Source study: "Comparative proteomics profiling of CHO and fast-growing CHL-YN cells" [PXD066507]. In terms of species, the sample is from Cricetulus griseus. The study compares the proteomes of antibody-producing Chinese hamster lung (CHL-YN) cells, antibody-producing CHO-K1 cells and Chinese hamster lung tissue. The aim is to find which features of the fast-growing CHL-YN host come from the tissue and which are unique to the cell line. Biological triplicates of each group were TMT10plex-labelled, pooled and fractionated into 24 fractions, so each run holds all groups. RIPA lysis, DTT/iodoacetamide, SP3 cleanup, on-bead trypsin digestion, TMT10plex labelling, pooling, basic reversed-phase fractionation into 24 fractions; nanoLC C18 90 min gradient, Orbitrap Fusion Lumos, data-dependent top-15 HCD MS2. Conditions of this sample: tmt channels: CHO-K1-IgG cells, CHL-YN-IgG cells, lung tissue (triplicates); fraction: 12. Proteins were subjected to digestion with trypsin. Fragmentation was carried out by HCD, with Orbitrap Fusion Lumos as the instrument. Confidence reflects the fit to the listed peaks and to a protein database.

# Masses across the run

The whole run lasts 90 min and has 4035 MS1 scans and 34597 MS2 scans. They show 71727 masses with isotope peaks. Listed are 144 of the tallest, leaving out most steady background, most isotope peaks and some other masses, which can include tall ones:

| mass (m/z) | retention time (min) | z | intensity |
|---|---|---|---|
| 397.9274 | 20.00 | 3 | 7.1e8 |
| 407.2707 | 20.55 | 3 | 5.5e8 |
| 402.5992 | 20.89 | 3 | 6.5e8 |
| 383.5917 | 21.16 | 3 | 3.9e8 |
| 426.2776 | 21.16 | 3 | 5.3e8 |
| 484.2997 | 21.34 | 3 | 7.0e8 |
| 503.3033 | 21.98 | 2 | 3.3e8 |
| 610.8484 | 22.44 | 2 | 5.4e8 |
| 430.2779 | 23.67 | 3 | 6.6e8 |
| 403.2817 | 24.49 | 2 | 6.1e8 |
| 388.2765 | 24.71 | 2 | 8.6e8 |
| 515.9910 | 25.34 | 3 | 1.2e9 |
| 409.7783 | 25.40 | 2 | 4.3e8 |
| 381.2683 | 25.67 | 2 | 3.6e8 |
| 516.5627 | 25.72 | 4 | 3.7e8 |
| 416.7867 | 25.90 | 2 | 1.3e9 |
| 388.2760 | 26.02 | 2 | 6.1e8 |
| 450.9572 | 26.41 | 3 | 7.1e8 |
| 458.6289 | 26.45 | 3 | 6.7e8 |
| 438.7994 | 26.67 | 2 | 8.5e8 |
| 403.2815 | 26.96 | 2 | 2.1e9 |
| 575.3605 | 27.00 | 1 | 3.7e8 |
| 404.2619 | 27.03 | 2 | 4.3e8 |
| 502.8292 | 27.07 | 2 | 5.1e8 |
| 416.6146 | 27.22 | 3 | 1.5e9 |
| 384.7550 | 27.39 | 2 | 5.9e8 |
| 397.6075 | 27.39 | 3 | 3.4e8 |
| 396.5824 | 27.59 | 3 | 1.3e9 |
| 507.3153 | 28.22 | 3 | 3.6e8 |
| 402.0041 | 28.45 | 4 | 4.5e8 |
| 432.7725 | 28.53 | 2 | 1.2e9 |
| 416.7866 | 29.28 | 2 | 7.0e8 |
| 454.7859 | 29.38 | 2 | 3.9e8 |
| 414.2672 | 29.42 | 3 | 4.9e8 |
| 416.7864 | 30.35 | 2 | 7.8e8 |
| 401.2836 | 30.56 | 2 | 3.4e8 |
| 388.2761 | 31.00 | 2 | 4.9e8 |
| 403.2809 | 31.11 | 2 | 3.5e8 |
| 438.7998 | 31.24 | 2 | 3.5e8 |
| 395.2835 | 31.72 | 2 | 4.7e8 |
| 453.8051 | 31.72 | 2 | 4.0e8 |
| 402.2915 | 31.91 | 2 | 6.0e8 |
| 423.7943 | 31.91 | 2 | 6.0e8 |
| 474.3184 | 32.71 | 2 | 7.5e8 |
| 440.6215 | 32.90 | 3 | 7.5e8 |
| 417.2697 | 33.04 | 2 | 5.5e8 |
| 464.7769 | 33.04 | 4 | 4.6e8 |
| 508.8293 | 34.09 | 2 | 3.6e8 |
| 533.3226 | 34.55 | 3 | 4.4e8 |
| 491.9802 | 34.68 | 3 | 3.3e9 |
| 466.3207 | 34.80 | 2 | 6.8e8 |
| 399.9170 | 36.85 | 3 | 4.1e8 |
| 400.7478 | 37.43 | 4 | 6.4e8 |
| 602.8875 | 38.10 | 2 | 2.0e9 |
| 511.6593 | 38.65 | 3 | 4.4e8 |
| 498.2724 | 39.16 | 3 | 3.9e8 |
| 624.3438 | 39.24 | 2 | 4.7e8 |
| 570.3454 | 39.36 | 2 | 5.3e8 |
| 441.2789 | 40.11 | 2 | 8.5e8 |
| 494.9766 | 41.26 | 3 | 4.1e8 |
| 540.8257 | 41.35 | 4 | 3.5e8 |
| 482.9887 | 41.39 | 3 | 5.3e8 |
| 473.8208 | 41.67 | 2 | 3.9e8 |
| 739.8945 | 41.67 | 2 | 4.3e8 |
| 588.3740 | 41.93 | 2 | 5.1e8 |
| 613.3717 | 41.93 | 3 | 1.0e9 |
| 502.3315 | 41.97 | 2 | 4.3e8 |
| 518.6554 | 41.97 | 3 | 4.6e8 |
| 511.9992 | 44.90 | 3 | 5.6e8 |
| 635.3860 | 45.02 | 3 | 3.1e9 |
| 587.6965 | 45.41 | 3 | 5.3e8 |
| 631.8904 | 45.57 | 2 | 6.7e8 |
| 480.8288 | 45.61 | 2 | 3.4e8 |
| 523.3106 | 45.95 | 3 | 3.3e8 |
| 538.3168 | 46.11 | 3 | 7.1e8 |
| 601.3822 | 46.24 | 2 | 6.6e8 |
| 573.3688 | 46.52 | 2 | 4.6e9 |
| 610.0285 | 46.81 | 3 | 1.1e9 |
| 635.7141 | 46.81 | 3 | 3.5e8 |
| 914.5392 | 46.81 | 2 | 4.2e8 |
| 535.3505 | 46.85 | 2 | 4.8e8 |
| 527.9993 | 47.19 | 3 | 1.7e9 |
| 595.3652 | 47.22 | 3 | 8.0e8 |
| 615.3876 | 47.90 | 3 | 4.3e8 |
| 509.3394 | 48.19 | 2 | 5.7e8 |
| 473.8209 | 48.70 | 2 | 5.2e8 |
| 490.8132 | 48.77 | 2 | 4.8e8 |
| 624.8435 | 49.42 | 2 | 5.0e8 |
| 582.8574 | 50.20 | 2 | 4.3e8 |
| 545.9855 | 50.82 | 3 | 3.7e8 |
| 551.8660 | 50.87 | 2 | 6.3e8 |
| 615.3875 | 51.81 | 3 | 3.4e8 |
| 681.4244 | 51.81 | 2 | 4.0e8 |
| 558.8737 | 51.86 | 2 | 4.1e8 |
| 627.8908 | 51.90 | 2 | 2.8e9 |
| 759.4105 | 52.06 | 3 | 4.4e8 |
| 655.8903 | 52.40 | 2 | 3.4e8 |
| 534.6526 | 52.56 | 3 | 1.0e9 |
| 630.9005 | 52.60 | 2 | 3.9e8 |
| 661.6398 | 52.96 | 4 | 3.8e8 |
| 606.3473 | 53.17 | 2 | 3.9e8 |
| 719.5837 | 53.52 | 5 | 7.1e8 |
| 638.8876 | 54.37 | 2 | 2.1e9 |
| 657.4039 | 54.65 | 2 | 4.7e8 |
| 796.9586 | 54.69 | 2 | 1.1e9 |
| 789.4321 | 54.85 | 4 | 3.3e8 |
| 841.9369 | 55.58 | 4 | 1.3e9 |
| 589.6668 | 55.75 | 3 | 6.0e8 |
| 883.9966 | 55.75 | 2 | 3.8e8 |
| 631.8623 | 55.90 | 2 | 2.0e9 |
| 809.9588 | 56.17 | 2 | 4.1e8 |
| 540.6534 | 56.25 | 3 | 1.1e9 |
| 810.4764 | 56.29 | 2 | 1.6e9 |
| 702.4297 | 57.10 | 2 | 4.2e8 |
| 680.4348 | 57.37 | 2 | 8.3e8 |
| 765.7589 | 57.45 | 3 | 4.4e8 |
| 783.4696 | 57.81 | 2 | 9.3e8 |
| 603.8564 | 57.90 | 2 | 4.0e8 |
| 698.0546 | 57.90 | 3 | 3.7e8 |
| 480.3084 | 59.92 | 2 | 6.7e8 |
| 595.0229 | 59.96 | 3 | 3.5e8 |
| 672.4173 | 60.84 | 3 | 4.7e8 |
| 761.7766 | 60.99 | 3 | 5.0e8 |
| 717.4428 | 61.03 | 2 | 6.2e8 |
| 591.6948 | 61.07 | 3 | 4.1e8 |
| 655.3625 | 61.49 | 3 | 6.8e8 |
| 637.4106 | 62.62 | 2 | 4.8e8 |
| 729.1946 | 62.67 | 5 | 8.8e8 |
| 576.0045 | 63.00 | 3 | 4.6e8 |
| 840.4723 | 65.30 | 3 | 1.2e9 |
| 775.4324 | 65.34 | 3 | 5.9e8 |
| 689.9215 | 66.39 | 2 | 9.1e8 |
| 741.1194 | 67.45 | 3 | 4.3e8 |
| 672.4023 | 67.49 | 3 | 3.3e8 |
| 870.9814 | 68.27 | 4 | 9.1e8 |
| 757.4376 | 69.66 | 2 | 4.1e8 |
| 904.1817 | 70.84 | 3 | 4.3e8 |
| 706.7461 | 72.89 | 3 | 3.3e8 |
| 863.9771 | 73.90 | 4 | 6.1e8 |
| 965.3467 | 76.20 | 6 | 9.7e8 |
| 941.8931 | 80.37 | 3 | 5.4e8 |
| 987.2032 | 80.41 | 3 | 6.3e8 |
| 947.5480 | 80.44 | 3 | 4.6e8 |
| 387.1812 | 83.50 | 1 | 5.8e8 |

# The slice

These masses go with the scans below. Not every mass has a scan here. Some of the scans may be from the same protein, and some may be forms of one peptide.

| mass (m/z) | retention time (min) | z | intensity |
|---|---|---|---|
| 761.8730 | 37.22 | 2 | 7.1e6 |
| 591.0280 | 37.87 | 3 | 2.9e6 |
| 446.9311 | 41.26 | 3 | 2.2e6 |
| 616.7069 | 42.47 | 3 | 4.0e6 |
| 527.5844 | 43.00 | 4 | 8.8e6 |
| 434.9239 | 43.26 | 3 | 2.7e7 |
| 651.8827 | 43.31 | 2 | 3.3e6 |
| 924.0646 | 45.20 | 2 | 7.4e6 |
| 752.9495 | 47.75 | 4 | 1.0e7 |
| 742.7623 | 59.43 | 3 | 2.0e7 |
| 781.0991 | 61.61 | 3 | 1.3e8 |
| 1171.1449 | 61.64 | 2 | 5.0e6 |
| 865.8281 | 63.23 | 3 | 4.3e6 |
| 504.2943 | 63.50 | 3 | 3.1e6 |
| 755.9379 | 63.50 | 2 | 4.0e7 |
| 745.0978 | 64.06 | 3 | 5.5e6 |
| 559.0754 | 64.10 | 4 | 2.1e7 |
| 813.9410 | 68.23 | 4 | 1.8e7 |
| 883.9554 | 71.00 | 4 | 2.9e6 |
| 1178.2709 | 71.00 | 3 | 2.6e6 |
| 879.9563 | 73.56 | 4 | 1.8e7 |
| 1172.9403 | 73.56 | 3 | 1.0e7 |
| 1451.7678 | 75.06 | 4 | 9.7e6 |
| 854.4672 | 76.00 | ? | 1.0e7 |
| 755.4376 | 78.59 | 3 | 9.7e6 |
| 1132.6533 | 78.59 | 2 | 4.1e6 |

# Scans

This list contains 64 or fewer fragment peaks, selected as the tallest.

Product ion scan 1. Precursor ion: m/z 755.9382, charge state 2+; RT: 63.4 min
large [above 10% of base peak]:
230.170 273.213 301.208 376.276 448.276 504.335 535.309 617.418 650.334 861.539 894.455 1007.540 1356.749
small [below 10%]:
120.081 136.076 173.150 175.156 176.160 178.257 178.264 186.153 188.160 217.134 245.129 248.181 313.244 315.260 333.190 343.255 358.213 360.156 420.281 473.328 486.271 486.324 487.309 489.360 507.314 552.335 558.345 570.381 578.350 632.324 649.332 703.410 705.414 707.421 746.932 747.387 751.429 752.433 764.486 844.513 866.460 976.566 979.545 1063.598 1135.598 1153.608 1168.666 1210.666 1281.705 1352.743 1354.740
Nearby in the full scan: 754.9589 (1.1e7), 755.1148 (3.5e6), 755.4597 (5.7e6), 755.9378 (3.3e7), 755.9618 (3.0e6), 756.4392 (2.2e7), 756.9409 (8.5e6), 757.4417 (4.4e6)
First choice: [+229.1629]-AFSDPFIQK[+229.1629], 99%
From: Heat shock protein 105 kDa (HSPH1, Q60446)
Marked peaks: immonium F at 120.08, internal PF-CO at 217.13, whole tag at 230.17, internal PF at 245.13, a1+ at 273.21, b1+ at 301.21, internal PFI at 358.21, internal DPF at 360.16, y1+ at 376.28, a2+ at 420.28, b2+ at 448.28, internal PFIQ at 486.27, y2-H2O+ at 486.32, y2-NH3+ at 487.31, y2+ at 504.34, a3+ at 507.31, b3+ at 535.31, y3+ at 617.42, b4-H2O+ at 632.32, b4+ at 650.33, parent-H2O++ at 746.93, b5+ at 747.39, y4+ at 764.49, y5-NH3+ at 844.51, y5+ at 861.54, a6+ at 866.46, b6+ at 894.46, y6+ at 976.57, a7+ at 979.55, b7+ at 1007.54, y7+ at 1063.60, b8+ at 1135.60, y8+ at 1210.67

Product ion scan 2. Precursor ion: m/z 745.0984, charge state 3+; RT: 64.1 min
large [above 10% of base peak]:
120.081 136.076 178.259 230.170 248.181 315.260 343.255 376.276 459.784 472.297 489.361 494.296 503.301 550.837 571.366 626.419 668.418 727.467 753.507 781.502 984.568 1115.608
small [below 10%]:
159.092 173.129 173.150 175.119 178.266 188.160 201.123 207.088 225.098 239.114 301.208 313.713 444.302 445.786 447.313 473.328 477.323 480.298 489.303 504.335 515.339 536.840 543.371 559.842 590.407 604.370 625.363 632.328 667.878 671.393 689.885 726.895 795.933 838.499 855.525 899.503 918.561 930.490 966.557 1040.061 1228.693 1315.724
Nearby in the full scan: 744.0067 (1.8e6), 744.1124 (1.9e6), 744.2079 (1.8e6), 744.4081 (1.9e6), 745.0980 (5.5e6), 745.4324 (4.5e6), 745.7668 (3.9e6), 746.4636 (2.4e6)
First choice: [+229.1629]-IEVPLHSLMEQTHLK[+229.1629], 99%
From: Heat shock protein 105 kDa (HSPH1, Q60446)
Marked peaks: internal SL-CO at 173.13, internal SL at 201.12, internal HS-H2O at 207.09, internal HS at 225.10, whole tag at 230.17, internal TH at 239.11, y3++ at 313.71, a1+ at 315.26, b1+ at 343.26, y1+ at 376.28, a2+ at 444.30, b6++ at 459.78, b2+ at 472.30, y2+ at 489.36, b7-H2O++ at 494.30, b7++ at 503.30, a3+ at 543.37, b8-H2O++ at 550.84, b8++ at 559.84, b3+ at 571.37, b9++ at 625.36, y3+ at 626.42, b4+ at 668.42, b10++ at 689.89, y10++ at 726.90, y4+ at 727.47, a5+ at 753.51, b5+ at 781.50, y5-NH3+ at 838.50, y5+ at 855.53, b6+ at 918.56, y6-H2O+ at 966.56, y6+ at 984.57, y7+ at 1115.61, y8+ at 1228.69, y9+ at 1315.72

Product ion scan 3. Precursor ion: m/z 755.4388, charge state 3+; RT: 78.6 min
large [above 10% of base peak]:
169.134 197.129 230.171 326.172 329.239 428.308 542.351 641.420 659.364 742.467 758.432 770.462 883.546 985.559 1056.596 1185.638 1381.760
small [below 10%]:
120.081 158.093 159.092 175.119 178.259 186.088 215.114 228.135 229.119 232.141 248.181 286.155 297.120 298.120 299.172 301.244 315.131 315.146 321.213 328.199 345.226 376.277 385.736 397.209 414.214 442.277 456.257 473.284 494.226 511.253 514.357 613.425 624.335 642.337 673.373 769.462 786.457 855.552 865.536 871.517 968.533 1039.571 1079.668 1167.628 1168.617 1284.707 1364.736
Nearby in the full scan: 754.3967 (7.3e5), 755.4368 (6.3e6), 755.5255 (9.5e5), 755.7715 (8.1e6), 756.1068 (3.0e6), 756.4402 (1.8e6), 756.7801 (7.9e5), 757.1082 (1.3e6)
First choice: [+229.1629]-VVNVELPVEANLVWQLGR, 99%
From: Heat shock protein 105 kDa (HSPH1, Q60446)
Marked peaks: y1-NH3+ at 158.09, immonium W at 159.09, internal PV-CO at 169.13, y1+ at 175.12, internal AN at 186.09, internal PV at 197.13, y2-NH3+ at 215.11, internal NL at 228.14, internal VE at 229.12, whole tag at 230.17, y2+ at 232.14, internal VW at 286.16, internal EAN-H2O at 297.12, internal ANL at 299.17, a1+ at 301.24, internal EAN at 315.13, internal WQ at 315.15, internal PVE at 326.17, y3-NH3+ at 328.20, b1+ at 329.24, y3+ at 345.23, internal PVEA at 397.21, internal VWQ at 414.21, b2+ at 428.31, y4-NH3+ at 456.26, y4+ at 473.28, internal PVEAN at 511.25, a3+ at 514.36, b3+ at 542.35, a4+ at 613.43, internal PVEANL at 624.34, b4+ at 641.42, y5-NH3+ at 642.34, y5+ at 659.36, a5+ at 742.47, y6+ at 758.43, b5+ at 770.46, a6+ at 855.55, b6-H2O+ at 865.54, y7+ at 871.52, b6+ at 883.55, y17++ at 968.53, y8+ at 985.56, y9-NH3+ at 1039.57, y9+ at 1056.60, b8+ at 1079.67, y10-H2O+ at 1167.63, y10-NH3+ at 1168.62, y10+ at 1185.64, y11+ at 1284.71, y12-NH3+ at 1364.74, y12+ at 1381.76

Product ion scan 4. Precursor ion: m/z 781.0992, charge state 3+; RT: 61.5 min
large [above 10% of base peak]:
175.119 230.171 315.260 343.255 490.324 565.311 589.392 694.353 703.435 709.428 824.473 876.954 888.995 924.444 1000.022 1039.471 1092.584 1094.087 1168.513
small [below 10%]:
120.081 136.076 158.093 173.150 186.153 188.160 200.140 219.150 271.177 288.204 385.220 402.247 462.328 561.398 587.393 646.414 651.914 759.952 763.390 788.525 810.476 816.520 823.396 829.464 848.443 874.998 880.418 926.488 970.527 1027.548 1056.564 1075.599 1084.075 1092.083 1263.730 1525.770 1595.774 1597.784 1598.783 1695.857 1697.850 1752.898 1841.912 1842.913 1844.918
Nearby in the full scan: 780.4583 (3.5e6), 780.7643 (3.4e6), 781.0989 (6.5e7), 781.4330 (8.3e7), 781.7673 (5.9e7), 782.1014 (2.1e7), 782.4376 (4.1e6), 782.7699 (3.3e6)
First choice: [+229.1629]-IFVGGIK[+229.1629]EDTEEYNLR, 99%
From: Heterogeneous nuclear ribonucleoprotein A3 (Hnrnpa3, A0A8C2LP26)
Marked peaks: immonium F at 120.08, immonium Y at 136.08, y1-NH3+ at 158.09, y1+ at 175.12, whole tag at 230.17, y2-NH3+ at 271.18, y2+ at 288.20, a1+ at 315.26, b1+ at 343.26, y3-NH3+ at 385.22, y3+ at 402.25, a2+ at 462.33, b2+ at 490.32, a3+ at 561.40, y4+ at 565.31, b7++ at 587.39, b3+ at 589.39, b4+ at 646.41, b8++ at 651.91, y5+ at 694.35, b5+ at 703.44, b9++ at 709.43, b10++ at 759.95, y10++ at 763.39, a6+ at 788.53, b6+ at 816.52, y6+ at 823.40, b11++ at 824.47, y12++ at 848.44, y13++ at 876.95, b12++ at 889.00, y7+ at 924.44, y14++ at 926.49, b13++ at 970.53, y15++ at 1000.02, b14++ at 1027.55, y8+ at 1039.47, y9+ at 1168.51, y10+ at 1525.77, y13+ at 1752.90

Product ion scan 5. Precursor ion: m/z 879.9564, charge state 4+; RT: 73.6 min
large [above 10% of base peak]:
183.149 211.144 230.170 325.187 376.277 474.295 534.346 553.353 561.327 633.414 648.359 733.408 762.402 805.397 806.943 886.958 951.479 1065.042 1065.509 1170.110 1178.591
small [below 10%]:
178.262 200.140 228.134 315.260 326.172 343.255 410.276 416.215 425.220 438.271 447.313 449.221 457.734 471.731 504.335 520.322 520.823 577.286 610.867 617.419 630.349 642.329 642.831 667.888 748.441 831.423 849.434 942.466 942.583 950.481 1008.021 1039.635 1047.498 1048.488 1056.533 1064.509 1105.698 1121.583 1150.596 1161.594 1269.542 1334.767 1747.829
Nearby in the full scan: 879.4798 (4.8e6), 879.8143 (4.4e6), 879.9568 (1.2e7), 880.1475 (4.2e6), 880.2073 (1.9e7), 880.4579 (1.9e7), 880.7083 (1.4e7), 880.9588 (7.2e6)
First choice: [+229.1629]-LMSSNSTDLPLNIEC[+57.0215]FMNDK[+229.1629]DVSAK[+229.1629], 99%
From: Heat shock protein 105 kDa (HSPH1, Q60446)
Marked peaks: internal LP-CO at 183.15, internal LN-CO at 200.14, internal LP at 211.14, internal LN at 228.13, whole tag at 230.17, a1+ at 315.26, internal PLN at 325.19, internal DLP at 326.17, b1+ at 343.26, y1+ at 376.28, internal LPLN at 438.27, y2+ at 447.31, b2+ at 474.30, y3+ at 534.35, y6++ at 553.35, b3+ at 561.33, y7++ at 610.87, b4-H2O+ at 630.35, y4+ at 633.41, b4+ at 648.36, y8++ at 667.89, y9++ at 733.41, y5+ at 748.44, b5+ at 762.40, y10++ at 806.94, b6-H2O+ at 831.42, b6+ at 849.43, y11++ at 886.96, y12-H2O++ at 942.47, b7+ at 950.48, y12++ at 951.48, y13++ at 1008.02, b8-H2O+ at 1047.50, b8-NH3+ at 1048.49, y14-NH3++ at 1056.53, y14++ at 1065.04, b8+ at 1065.51, y6+ at 1105.70, y15++ at 1121.58, a9+ at 1150.60, y16-NH3++ at 1161.59, y16++ at 1170.11, b9+ at 1178.59, y8+ at 1334.77
Another precursor seems to contribute: [+229.1629]-TMDIDHILDWQPPEVIQK[+229.1629] [z=3] - y2+ at 504.34, b3+ at 577.29, y3+ at 617.42, b5+ at 805.40, y6+ at 942.58, y7+ at 1039.64

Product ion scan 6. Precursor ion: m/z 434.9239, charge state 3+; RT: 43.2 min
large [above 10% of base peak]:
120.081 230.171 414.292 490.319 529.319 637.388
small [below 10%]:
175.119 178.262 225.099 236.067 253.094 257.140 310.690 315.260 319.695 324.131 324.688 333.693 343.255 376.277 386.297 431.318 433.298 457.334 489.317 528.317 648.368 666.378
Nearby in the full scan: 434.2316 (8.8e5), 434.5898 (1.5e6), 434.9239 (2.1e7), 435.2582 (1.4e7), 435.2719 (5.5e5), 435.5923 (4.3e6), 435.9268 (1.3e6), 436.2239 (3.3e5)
First choice: [+229.1629]-LADHFGGK[+229.1629], 99%
From: RNA-binding protein Luc7-like (A0A8C2QLP1)
Marked peaks: immonium F at 120.08, internal DH-CO at 225.10, whole tag at 230.17, internal DH at 253.09, a1+ at 315.26, internal ADH at 324.13, b4-H2O++ at 324.69, b4++ at 333.69, b1+ at 343.26, y1+ at 376.28, a2+ at 386.30, b2+ at 414.29, y2+ at 433.30, y3+ at 490.32, b3+ at 529.32, y4+ at 637.39, b4-H2O+ at 648.37, b4+ at 666.38

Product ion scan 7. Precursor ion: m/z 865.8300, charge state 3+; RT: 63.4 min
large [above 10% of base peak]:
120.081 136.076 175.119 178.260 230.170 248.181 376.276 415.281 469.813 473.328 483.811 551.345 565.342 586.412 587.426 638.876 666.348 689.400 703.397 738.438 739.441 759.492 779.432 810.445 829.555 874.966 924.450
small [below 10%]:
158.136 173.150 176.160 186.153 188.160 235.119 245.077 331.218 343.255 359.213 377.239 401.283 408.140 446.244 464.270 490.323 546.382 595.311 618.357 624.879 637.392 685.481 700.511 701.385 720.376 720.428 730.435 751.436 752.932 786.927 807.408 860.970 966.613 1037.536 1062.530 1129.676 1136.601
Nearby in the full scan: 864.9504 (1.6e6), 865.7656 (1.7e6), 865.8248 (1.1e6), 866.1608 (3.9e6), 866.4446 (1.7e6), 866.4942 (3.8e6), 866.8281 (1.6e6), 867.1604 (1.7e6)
First choice: [+229.1629]-ESLSYDLVPMK[+229.1629]N[+0.9840]GGVGIK[+229.1629], 65%; or something unlisted, 35%
From: Heat shock protein 105 kDa (HSPH1, Q60446), if the peptide is right
Marked peaks: immonium Y at 136.08, whole tag at 230.17, a1+ at 331.22, b1+ at 359.21, y1+ at 376.28, b2+ at 446.24, y3+ at 546.38, y10++ at 730.44, y6+ at 759.49, b6+ at 924.45, b7+ at 1037.54, b8+ at 1136.60

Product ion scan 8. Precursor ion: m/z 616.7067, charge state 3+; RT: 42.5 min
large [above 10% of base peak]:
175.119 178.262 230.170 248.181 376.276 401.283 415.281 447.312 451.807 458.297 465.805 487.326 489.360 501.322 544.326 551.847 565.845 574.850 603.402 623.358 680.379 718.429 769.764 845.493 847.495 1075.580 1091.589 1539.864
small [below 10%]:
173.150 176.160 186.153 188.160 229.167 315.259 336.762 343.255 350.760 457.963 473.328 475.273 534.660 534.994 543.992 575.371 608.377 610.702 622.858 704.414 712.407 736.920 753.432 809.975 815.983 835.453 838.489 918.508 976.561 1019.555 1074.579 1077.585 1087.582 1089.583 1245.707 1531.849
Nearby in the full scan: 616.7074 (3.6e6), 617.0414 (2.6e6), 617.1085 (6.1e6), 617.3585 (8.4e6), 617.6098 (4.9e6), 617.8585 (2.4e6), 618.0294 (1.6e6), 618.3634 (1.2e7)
First choice: [+229.1629]-LK[+229.1629]ETAEN[+0.9840]NLK[+229.1629], 99%
From: Heat shock protein 105 kDa (HSPH1, Q60446)
Marked peaks: whole tag at 230.17, a1+ at 315.26, b1+ at 343.26, b2++ at 350.76, y1+ at 376.28, b3++ at 415.28, b4++ at 465.81, y2+ at 489.36, b5++ at 501.32, b6++ at 565.85, y3+ at 603.40, parent-H2O+++ at 610.70, b7++ at 623.36, b8++ at 680.38, y4+ at 718.43, b9++ at 736.92, y9++ at 753.43, y6+ at 918.51, y7+ at 1019.56, b7+ at 1245.71

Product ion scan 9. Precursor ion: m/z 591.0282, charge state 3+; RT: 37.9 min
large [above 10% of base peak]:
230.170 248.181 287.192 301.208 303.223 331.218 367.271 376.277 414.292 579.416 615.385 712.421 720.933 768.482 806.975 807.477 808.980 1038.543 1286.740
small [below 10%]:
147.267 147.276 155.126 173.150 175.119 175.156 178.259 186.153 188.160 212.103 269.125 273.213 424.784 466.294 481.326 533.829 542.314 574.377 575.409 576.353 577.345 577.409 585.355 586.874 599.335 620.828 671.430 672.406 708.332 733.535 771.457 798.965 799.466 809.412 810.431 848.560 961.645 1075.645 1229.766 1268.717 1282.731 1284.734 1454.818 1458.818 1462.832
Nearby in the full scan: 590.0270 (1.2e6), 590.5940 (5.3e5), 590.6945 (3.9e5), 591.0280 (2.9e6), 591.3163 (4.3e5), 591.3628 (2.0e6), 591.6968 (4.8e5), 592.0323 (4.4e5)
First choice: [+229.1629]-TPNGPNLDK[+229.1629]K[+229.1629], 99%
From: Heat shock protein 105 kDa (HSPH1, Q60446)
Marked peaks: whole tag at 230.17, internal PNG at 269.13, a1+ at 303.22, b1+ at 331.22, y2++ at 367.27, y1+ at 376.28, y3++ at 424.78, y4++ at 481.33, b3+ at 542.31, parent-NH3+++ at 585.36, y6++ at 586.87, b4+ at 599.34, y7++ at 615.39, y8++ at 672.41, y9-NH3++ at 712.42, y9++ at 720.93, y2+ at 733.54, b6+ at 810.43, y3+ at 848.56, y4+ at 961.65, b8+ at 1038.54, y7+ at 1229.77

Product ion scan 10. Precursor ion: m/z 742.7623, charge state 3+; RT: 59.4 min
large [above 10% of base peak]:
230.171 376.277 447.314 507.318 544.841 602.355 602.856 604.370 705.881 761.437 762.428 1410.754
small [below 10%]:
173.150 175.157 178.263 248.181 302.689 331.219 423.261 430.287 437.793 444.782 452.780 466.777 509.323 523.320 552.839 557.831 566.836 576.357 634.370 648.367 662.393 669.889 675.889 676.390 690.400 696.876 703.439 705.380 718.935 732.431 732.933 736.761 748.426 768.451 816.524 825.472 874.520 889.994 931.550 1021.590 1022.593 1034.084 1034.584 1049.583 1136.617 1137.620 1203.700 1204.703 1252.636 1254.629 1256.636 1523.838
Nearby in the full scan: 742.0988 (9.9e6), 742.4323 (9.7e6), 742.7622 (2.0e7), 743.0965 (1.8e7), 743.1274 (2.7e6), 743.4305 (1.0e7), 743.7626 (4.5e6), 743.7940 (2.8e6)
First choice: [+229.1629]-EK[+229.1629]ESLSYDLVPMK[+229.1629], 99%
From: Heat shock protein 105 kDa (HSPH1, Q60446)
Marked peaks: whole tag at 230.17, y3++ at 302.69, a1+ at 331.22, y1+ at 376.28, b3++ at 423.26, b4++ at 466.78, y2+ at 507.32, b5++ at 523.32, b6-H2O++ at 557.83, b6++ at 566.84, y3+ at 604.37, b7++ at 648.37, b8-H2O++ at 696.88, y4+ at 703.44, b8++ at 705.88, parent-H2O+++ at 736.76, b9++ at 762.43, y5+ at 816.52, y6+ at 931.55, b8+ at 1410.75, b9+ at 1523.84

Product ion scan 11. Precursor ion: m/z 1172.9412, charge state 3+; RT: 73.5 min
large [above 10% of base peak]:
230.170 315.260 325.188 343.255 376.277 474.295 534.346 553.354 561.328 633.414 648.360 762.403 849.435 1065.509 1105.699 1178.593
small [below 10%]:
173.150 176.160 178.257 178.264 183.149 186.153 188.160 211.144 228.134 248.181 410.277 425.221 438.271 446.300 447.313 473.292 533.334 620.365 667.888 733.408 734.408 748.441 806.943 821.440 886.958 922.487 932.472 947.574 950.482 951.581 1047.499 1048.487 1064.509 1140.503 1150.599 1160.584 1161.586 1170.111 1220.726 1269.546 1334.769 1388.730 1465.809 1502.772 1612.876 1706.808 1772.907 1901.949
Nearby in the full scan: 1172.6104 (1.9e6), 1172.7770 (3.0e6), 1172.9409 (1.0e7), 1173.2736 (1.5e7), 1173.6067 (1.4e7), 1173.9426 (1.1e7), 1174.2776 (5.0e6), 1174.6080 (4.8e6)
Same neutral mass as scan 5, in a different charge state and at about the same time. Shared peaks include that scan's y6+, y6++, y8+, y8++, y9++, y10++, y11++ and y16++.
First choice: [+229.1629]-LMSSNSTDLPLNIEC[+57.0215]FMNDK[+229.1629]DVSAK[+229.1629], 99%
From: Heat shock protein 105 kDa (HSPH1, Q60446)
Marked peaks: internal LP-CO at 183.15, internal LP at 211.14, internal LN at 228.13, whole tag at 230.17, a1+ at 315.26, internal PLN at 325.19, b1+ at 343.26, y1+ at 376.28, internal LPLN at 438.27, a2+ at 446.30, y2+ at 447.31, internal DK[+229.1629] at 473.29, b2+ at 474.30, a3+ at 533.33, y3+ at 534.35, y6++ at 553.35, b3+ at 561.33, a4+ at 620.37, y4+ at 633.41, b4+ at 648.36, y8++ at 667.89, y9++ at 733.41, a5+ at 734.41, y5+ at 748.44, b5+ at 762.40, y10++ at 806.94, a6+ at 821.44, b6+ at 849.44, y11++ at 886.96, a7+ at 922.49, b7-H2O+ at 932.47, b7+ at 950.48, b8-H2O+ at 1047.50, b8-NH3+ at 1048.49, b8+ at 1065.51, y6+ at 1105.70, a9+ at 1150.60, b9-H2O+ at 1160.58, b9-H2O+ 13C at 1161.59, y16++ at 1170.11, b9+ at 1178.59, y7+ at 1220.73, y8+ at 1334.77, b11+ at 1388.73, y9+ at 1465.81, b12+ at 1502.77, y10+ at 1612.88, y11+ at 1772.91, y12+ at 1901.95

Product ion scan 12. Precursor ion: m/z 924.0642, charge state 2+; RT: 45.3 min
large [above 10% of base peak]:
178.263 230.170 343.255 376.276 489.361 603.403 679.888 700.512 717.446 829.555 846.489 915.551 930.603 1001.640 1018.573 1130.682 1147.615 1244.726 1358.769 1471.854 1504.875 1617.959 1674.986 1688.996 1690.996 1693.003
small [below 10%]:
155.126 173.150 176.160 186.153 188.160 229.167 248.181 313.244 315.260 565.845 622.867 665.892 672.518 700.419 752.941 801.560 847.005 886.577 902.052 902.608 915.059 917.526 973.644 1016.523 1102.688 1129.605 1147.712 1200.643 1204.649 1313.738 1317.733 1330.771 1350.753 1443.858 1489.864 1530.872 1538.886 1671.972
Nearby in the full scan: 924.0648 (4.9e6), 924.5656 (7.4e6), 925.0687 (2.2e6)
Against scan 8, this peptide measures about 0.98 Da lighter. Recurring here: that scan's b1+, b6++, y1+, y2+ and y3+. Moved by the same mass, divided by the ion's charge: scan 8's b7+ to 1244.73, b7++ to 622.87, b8++ to 679.89, y4+ to 717.45, y6+ to 917.53.
First choice: [+229.1629]-LK[+229.1629]ETAENNLK[+229.1629], 99%
From: Heat shock protein 105 kDa (HSPH1, Q60446)
Marked peaks: whole tag at 230.17, a1+ at 315.26, b1+ at 343.26, y1+ at 376.28, y2+ at 489.36, b6++ at 565.85, y3+ at 603.40, b7++ at 622.87, a2+ at 672.52, b8++ at 679.89, y4-NH3+ at 700.42, b2+ at 700.51, y4+ at 717.45, y9++ at 752.94, a3+ at 801.56, b3+ at 829.56, y5+ at 846.49, a4+ at 902.61, parent-H2O++ at 915.06, parent-NH3++ at 915.55, y6+ at 917.53, b4+ at 930.60, a5+ at 973.64, b5+ at 1001.64, y7+ at 1018.57, a6+ at 1102.69, y8-H2O+ at 1129.61, b6+ at 1130.68, y8+ at 1147.62, b7+ at 1244.73, a8+ at 1330.77, b8+ at 1358.77, a9+ at 1443.86, b9+ at 1471.85, y9+ at 1504.88

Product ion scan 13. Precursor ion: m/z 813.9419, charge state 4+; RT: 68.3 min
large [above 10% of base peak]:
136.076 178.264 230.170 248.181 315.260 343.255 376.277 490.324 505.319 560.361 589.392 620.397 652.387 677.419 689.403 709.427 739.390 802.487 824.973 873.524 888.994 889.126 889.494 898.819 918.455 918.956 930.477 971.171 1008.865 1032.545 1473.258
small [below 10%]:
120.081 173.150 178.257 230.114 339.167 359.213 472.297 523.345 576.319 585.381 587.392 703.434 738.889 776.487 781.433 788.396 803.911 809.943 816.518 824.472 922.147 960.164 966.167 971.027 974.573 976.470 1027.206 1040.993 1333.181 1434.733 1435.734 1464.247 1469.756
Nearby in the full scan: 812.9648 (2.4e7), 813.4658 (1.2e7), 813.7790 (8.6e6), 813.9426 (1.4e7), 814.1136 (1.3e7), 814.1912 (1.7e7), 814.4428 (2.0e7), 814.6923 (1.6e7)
Compared with scan 4, the neutral mass is about 911.46 Da heavier. The peaks in common include that scan's b2+, b3+, b5+, b6+, b7++, b9++, b11++ and b12++.
First choice: [+229.1629]-IFVGGIK[+229.1629]EDTEEYNLRDYFEK[+229.1629], 99%
From: Heterogeneous nuclear ribonucleoprotein A3 (Hnrnpa3, A0A8C2LP26)
Marked peaks: immonium F at 120.08, immonium Y at 136.08, whole tag at 230.17, a1+ at 315.26, b1+ at 343.26, y1+ at 376.28, b2+ at 490.32, y2+ at 505.32, b7++ at 587.39, b3+ at 589.39, y3+ at 652.39, b5+ at 703.43, b9++ at 709.43, y9++ at 738.89, y9++ 13C at 739.39, b6+ at 816.52, b11++ at 824.47, b11++ 13C at 824.97, b12++ at 888.99, b12++ 13C at 889.49, y12++ at 918.46, y12++ 13C at 918.96, y5+ at 930.48

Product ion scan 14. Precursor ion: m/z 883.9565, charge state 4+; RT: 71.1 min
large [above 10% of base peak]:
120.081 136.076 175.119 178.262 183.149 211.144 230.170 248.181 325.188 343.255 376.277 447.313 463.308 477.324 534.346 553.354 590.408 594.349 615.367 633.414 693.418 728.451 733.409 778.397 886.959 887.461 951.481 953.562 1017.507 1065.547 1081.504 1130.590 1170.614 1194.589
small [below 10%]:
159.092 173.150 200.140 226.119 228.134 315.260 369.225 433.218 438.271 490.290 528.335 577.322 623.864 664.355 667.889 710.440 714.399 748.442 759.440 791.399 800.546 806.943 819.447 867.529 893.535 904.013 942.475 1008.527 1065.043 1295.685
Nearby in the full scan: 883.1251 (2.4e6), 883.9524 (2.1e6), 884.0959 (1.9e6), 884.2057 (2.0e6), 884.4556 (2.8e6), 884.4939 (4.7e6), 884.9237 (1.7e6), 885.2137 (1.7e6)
Compared with scan 11, this peptide measures about 16.00 Da heavier. Recurring here: scan 11's y3+, y4+, y5+, y6++, y8++, y9++, y10++ and y11++. Moved by the same mass: that scan's b2+ to 490.29, b3+ to 577.32, b4+ to 664.36, b5+ to 778.40, b8+ to 1081.50.
First choice: [+229.1629]-LM[+15.9949]SSNSTDLPLNIEC[+57.0215]FMNDK[+229.1629]DVSAK[+229.1629], 99%
From: Heat shock protein 105 kDa (HSPH1, Q60446)
Marked peaks: immonium F at 120.08, whole tag at 230.17, a1+ at 315.26, internal PLN at 325.19, b1+ at 343.26, y1+ at 376.28, internal LPLN at 438.27, y2+ at 447.31, b2+ at 490.29, y3+ at 534.35, y6++ at 553.35, b3+ at 577.32, y4+ at 633.41, b4+ at 664.36, y8++ at 667.89, b5-CH4SO+ at 714.40, y9++ at 733.41, y5+ at 748.44, b5+ at 778.40, y10++ at 806.94, y11++ at 886.96, y11++ 13C at 887.46, y12-H2O++ at 942.48, y12++ at 951.48, b8-CH4SO+ at 1017.51, y14++ at 1065.04, y14++ 13C at 1065.55, b8+ at 1081.50, b9-CH4SO+ at 1130.59, b9+ at 1194.59

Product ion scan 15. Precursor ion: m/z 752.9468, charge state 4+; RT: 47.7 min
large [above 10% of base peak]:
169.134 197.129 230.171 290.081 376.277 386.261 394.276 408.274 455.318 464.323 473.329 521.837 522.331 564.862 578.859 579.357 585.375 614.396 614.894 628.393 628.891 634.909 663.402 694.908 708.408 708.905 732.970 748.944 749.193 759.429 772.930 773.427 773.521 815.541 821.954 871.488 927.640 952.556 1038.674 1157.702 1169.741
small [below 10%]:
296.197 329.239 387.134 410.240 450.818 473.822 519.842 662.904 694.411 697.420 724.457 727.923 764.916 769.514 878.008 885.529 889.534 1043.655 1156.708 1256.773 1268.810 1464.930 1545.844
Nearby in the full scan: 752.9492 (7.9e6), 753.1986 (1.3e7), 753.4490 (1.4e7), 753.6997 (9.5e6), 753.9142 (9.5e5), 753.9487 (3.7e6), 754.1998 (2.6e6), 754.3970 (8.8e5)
First choice: [+229.1629]-VK[+229.1629]ELNNVC[+57.0215]EPVVNQPK[+229.1629]PK[+229.1629], 99%
From: Heat shock protein 105 kDa (HSPH1, Q60446)
Marked peaks: internal PV-CO at 169.13, internal PV at 197.13, whole tag at 230.17, internal C[+57.0215]E at 290.08, internal PVV at 296.20, b1+ at 329.24, y1+ at 376.28, internal C[+57.0215]EP at 387.13, b3++ at 408.27, internal PVVN at 410.24, y2-H2O+ at 455.32, y4++ at 464.32, y2+ at 473.33, y5-NH3++ at 519.84, b5++ at 521.84, b6++ at 578.86, b6++ 13C at 579.36, y6++ at 585.38, b7++ at 628.39, b7++ 13C at 628.89, y7++ at 634.91, internal NQPK[+229.1629] at 697.42, b8++ at 708.41, b8++ 13C at 708.91, y9-NH3++ at 724.46, y9++ at 732.97, b9++ at 772.93, b3+ at 815.54, y4+ at 927.64, y5-NH3+ at 1038.67, b6+ at 1156.71, b6+ 13C at 1157.70, y6+ at 1169.74, y7+ at 1268.81, y9+ at 1464.93

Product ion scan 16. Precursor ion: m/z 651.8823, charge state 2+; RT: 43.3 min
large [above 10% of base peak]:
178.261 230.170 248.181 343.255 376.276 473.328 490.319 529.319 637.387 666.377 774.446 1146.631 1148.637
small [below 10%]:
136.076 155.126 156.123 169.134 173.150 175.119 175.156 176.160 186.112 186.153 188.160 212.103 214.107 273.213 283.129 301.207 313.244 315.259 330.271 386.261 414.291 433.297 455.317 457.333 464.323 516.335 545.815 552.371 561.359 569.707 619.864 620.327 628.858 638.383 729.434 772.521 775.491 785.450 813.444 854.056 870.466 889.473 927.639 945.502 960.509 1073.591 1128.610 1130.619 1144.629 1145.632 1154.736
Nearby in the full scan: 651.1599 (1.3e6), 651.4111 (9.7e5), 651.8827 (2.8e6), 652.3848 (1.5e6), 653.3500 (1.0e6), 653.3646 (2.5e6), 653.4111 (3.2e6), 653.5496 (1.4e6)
Same neutral mass as scan 6, in a different charge state and at about the same time. The peaks in common include scan 6's b1+, b2+, b3+, b4+, y1+, y2+, y3+ and y4+.
First choice: [+229.1629]-LADHFGGK[+229.1629], 99%
From: RNA-binding protein Luc7-like (A0A8C2QLP1)
Marked peaks: whole tag at 230.17, a1+ at 315.26, b1+ at 343.26, y1+ at 376.28, b2+ at 414.29, y2+ at 433.30, y3+ at 490.32, b3+ at 529.32, y4+ at 637.39, a4+ at 638.38, b4+ at 666.38, y5+ at 774.45, a5+ at 785.45, b5+ at 813.44, b6+ at 870.47, y6+ at 889.47, y7+ at 960.51

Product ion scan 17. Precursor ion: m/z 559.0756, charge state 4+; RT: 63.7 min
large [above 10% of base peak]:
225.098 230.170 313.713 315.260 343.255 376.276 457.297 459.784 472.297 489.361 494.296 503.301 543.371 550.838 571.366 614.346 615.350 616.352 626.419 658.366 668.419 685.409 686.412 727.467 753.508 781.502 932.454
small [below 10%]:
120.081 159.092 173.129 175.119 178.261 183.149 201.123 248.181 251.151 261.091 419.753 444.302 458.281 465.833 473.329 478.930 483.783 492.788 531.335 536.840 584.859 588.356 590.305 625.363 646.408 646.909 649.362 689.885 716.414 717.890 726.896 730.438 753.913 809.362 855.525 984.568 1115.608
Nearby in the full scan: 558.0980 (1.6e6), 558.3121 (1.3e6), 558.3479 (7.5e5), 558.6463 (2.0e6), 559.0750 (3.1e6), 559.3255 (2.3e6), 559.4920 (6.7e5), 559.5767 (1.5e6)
The same neutral mass as scan 2, at another charge and at about the same time. Shared peaks include that scan's y2+, y3+, y3++, y4+, y5+, y6+, y7+ and y10++.
First choice: [+229.1629]-IEVPLHSLMEQTHLK[+229.1629], 99%
From: Heat shock protein 105 kDa (HSPH1, Q60446)
Marked peaks: internal SL-CO at 173.13, internal SL at 201.12, internal HS at 225.10, whole tag at 230.17, internal LH at 251.15, internal ME at 261.09, y3++ at 313.71, a1+ at 315.26, b1+ at 343.26, y1+ at 376.28, y5-NH3++ at 419.75, a2+ at 444.30, b6++ at 459.78, b2+ at 472.30, y6-H2O++ at 483.78, y2+ at 489.36, y6++ at 492.79, b7-H2O++ at 494.30, b7++ at 503.30, a3+ at 543.37, b8-H2O++ at 550.84, b3+ at 571.37, b9-H2O++ at 616.35, b9++ at 625.36, y3+ at 626.42, y9-H2O++ at 649.36, y9++ at 658.37, b4+ at 668.42, b10++ at 689.89, y10-H2O++ at 717.89, y10++ at 726.90, y4+ at 727.47, a5+ at 753.51, b11++ at 753.91, b5+ at 781.50, y5+ at 855.53, y6+ at 984.57, y7+ at 1115.61

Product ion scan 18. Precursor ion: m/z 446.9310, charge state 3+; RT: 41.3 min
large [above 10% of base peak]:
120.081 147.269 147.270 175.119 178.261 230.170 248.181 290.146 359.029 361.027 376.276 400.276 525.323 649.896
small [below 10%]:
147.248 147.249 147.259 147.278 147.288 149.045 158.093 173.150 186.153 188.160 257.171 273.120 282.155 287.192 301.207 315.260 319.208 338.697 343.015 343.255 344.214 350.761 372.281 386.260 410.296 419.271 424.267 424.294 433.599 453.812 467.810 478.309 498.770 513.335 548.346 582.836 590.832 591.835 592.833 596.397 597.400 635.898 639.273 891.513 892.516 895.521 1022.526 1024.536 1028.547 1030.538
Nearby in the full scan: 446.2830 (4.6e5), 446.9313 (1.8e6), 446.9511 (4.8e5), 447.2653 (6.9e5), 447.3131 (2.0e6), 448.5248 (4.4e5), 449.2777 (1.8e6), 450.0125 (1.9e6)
First choice: [+229.1629]-IK[+229.1629]FSDDR, 99%
From: RNA-binding protein Luc7-like (A0A8C2QLP1)
Marked peaks: immonium F at 120.08, y1-NH3+ at 158.09, y1+ at 175.12, whole tag at 230.17, y2-NH3+ at 273.12, y2+ at 290.15, a1+ at 315.26, b1+ at 343.26, b2++ at 350.76, b3++ at 424.29, b4++ at 467.81, y6++ at 498.77, b5++ at 525.32, b6++ at 582.84, y5+ at 639.27

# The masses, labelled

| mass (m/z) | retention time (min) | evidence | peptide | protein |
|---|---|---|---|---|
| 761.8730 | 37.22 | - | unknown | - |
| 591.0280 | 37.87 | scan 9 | [+229.1629]-TPNGPNLDK[+229.1629]K[+229.1629] | HSPH1 |
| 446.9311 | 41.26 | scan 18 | [+229.1629]-IK[+229.1629]FSDDR | RNA-binding protein Luc7-like (A0A8C2QLP1) |
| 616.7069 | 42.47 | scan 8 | [+229.1629]-LK[+229.1629]ETAEN[+0.9840]NLK[+229.1629] | HSPH1 |
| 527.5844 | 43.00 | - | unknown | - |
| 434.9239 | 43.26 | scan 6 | [+229.1629]-LADHFGGK[+229.1629] | RNA-binding protein Luc7-like (A0A8C2QLP1) |
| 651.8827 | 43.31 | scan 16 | [+229.1629]-LADHFGGK[+229.1629] | RNA-binding protein Luc7-like (A0A8C2QLP1) |
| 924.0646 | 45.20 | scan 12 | [+229.1629]-LK[+229.1629]ETAENNLK[+229.1629] | HSPH1 |
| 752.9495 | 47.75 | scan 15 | [+229.1629]-VK[+229.1629]ELNNVC[+57.0215]EPVVNQPK[+229.1629]PK[+229.1629] | HSPH1 |
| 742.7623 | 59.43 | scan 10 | [+229.1629]-EK[+229.1629]ESLSYDLVPMK[+229.1629] | HSPH1 |
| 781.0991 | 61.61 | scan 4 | [+229.1629]-IFVGGIK[+229.1629]EDTEEYNLR | Hnrnpa3 |
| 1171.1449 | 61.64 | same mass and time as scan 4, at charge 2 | [+229.1629]-IFVGGIK[+229.1629]EDTEEYNLR | Hnrnpa3 |
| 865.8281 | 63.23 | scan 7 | [+229.1629]-ESLSYDLVPMK[+229.1629]N[+0.9840]GGVGIK[+229.1629] (uncertain) | HSPH1, if the peptide is right |
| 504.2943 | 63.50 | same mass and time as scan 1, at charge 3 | [+229.1629]-AFSDPFIQK[+229.1629] | HSPH1 |
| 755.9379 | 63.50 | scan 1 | [+229.1629]-AFSDPFIQK[+229.1629] | HSPH1 |
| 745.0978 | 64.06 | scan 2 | [+229.1629]-IEVPLHSLMEQTHLK[+229.1629] | HSPH1 |
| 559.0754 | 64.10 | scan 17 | [+229.1629]-IEVPLHSLMEQTHLK[+229.1629] | HSPH1 |
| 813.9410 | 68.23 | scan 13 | [+229.1629]-IFVGGIK[+229.1629]EDTEEYNLRDYFEK[+229.1629] | Hnrnpa3 |
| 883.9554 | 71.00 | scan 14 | [+229.1629]-LM[+15.9949]SSNSTDLPLNIEC[+57.0215]FMNDK[+229.1629]DVSAK[+229.1629] | HSPH1 |
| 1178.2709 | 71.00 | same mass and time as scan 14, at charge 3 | [+229.1629]-LM[+15.9949]SSNSTDLPLNIEC[+57.0215]FMNDK[+229.1629]DVSAK[+229.1629] | HSPH1 |
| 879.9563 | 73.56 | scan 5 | [+229.1629]-LMSSNSTDLPLNIEC[+57.0215]FMNDK[+229.1629]DVSAK[+229.1629] | HSPH1 |
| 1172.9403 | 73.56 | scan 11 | [+229.1629]-LMSSNSTDLPLNIEC[+57.0215]FMNDK[+229.1629]DVSAK[+229.1629] | HSPH1 |
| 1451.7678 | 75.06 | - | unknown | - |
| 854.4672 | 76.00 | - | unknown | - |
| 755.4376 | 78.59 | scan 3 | [+229.1629]-VVNVELPVEANLVWQLGR | HSPH1 |
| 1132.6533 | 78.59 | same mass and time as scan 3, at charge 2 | [+229.1629]-VVNVELPVEANLVWQLGR | HSPH1 |

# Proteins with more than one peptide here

- Scans 1, 2, 3, 5, 8, 9, 10, 11, 12, 14, 15 and 17: 8 peptides of Heat shock protein 105 kDa (HSPH1, Q60446). These scans cover residues 74-95, 125-134, 276-300, 317-331, 592-609, 790-807 and 816-825 of its 858 residues. Scan 7 may belong here too.
- Scans 4 and 13: 2 peptides of Heterogeneous nuclear ribonucleoprotein A3 (Hnrnpa3, A0A8C2LP26). These scans cover residues 128-148 of its 379 residues.
- Scans 6, 16 and 18: 2 peptides of RNA-binding protein Luc7-like (A0A8C2QLP1). These scans cover residues 28-34 and 206-213 of its 392 residues.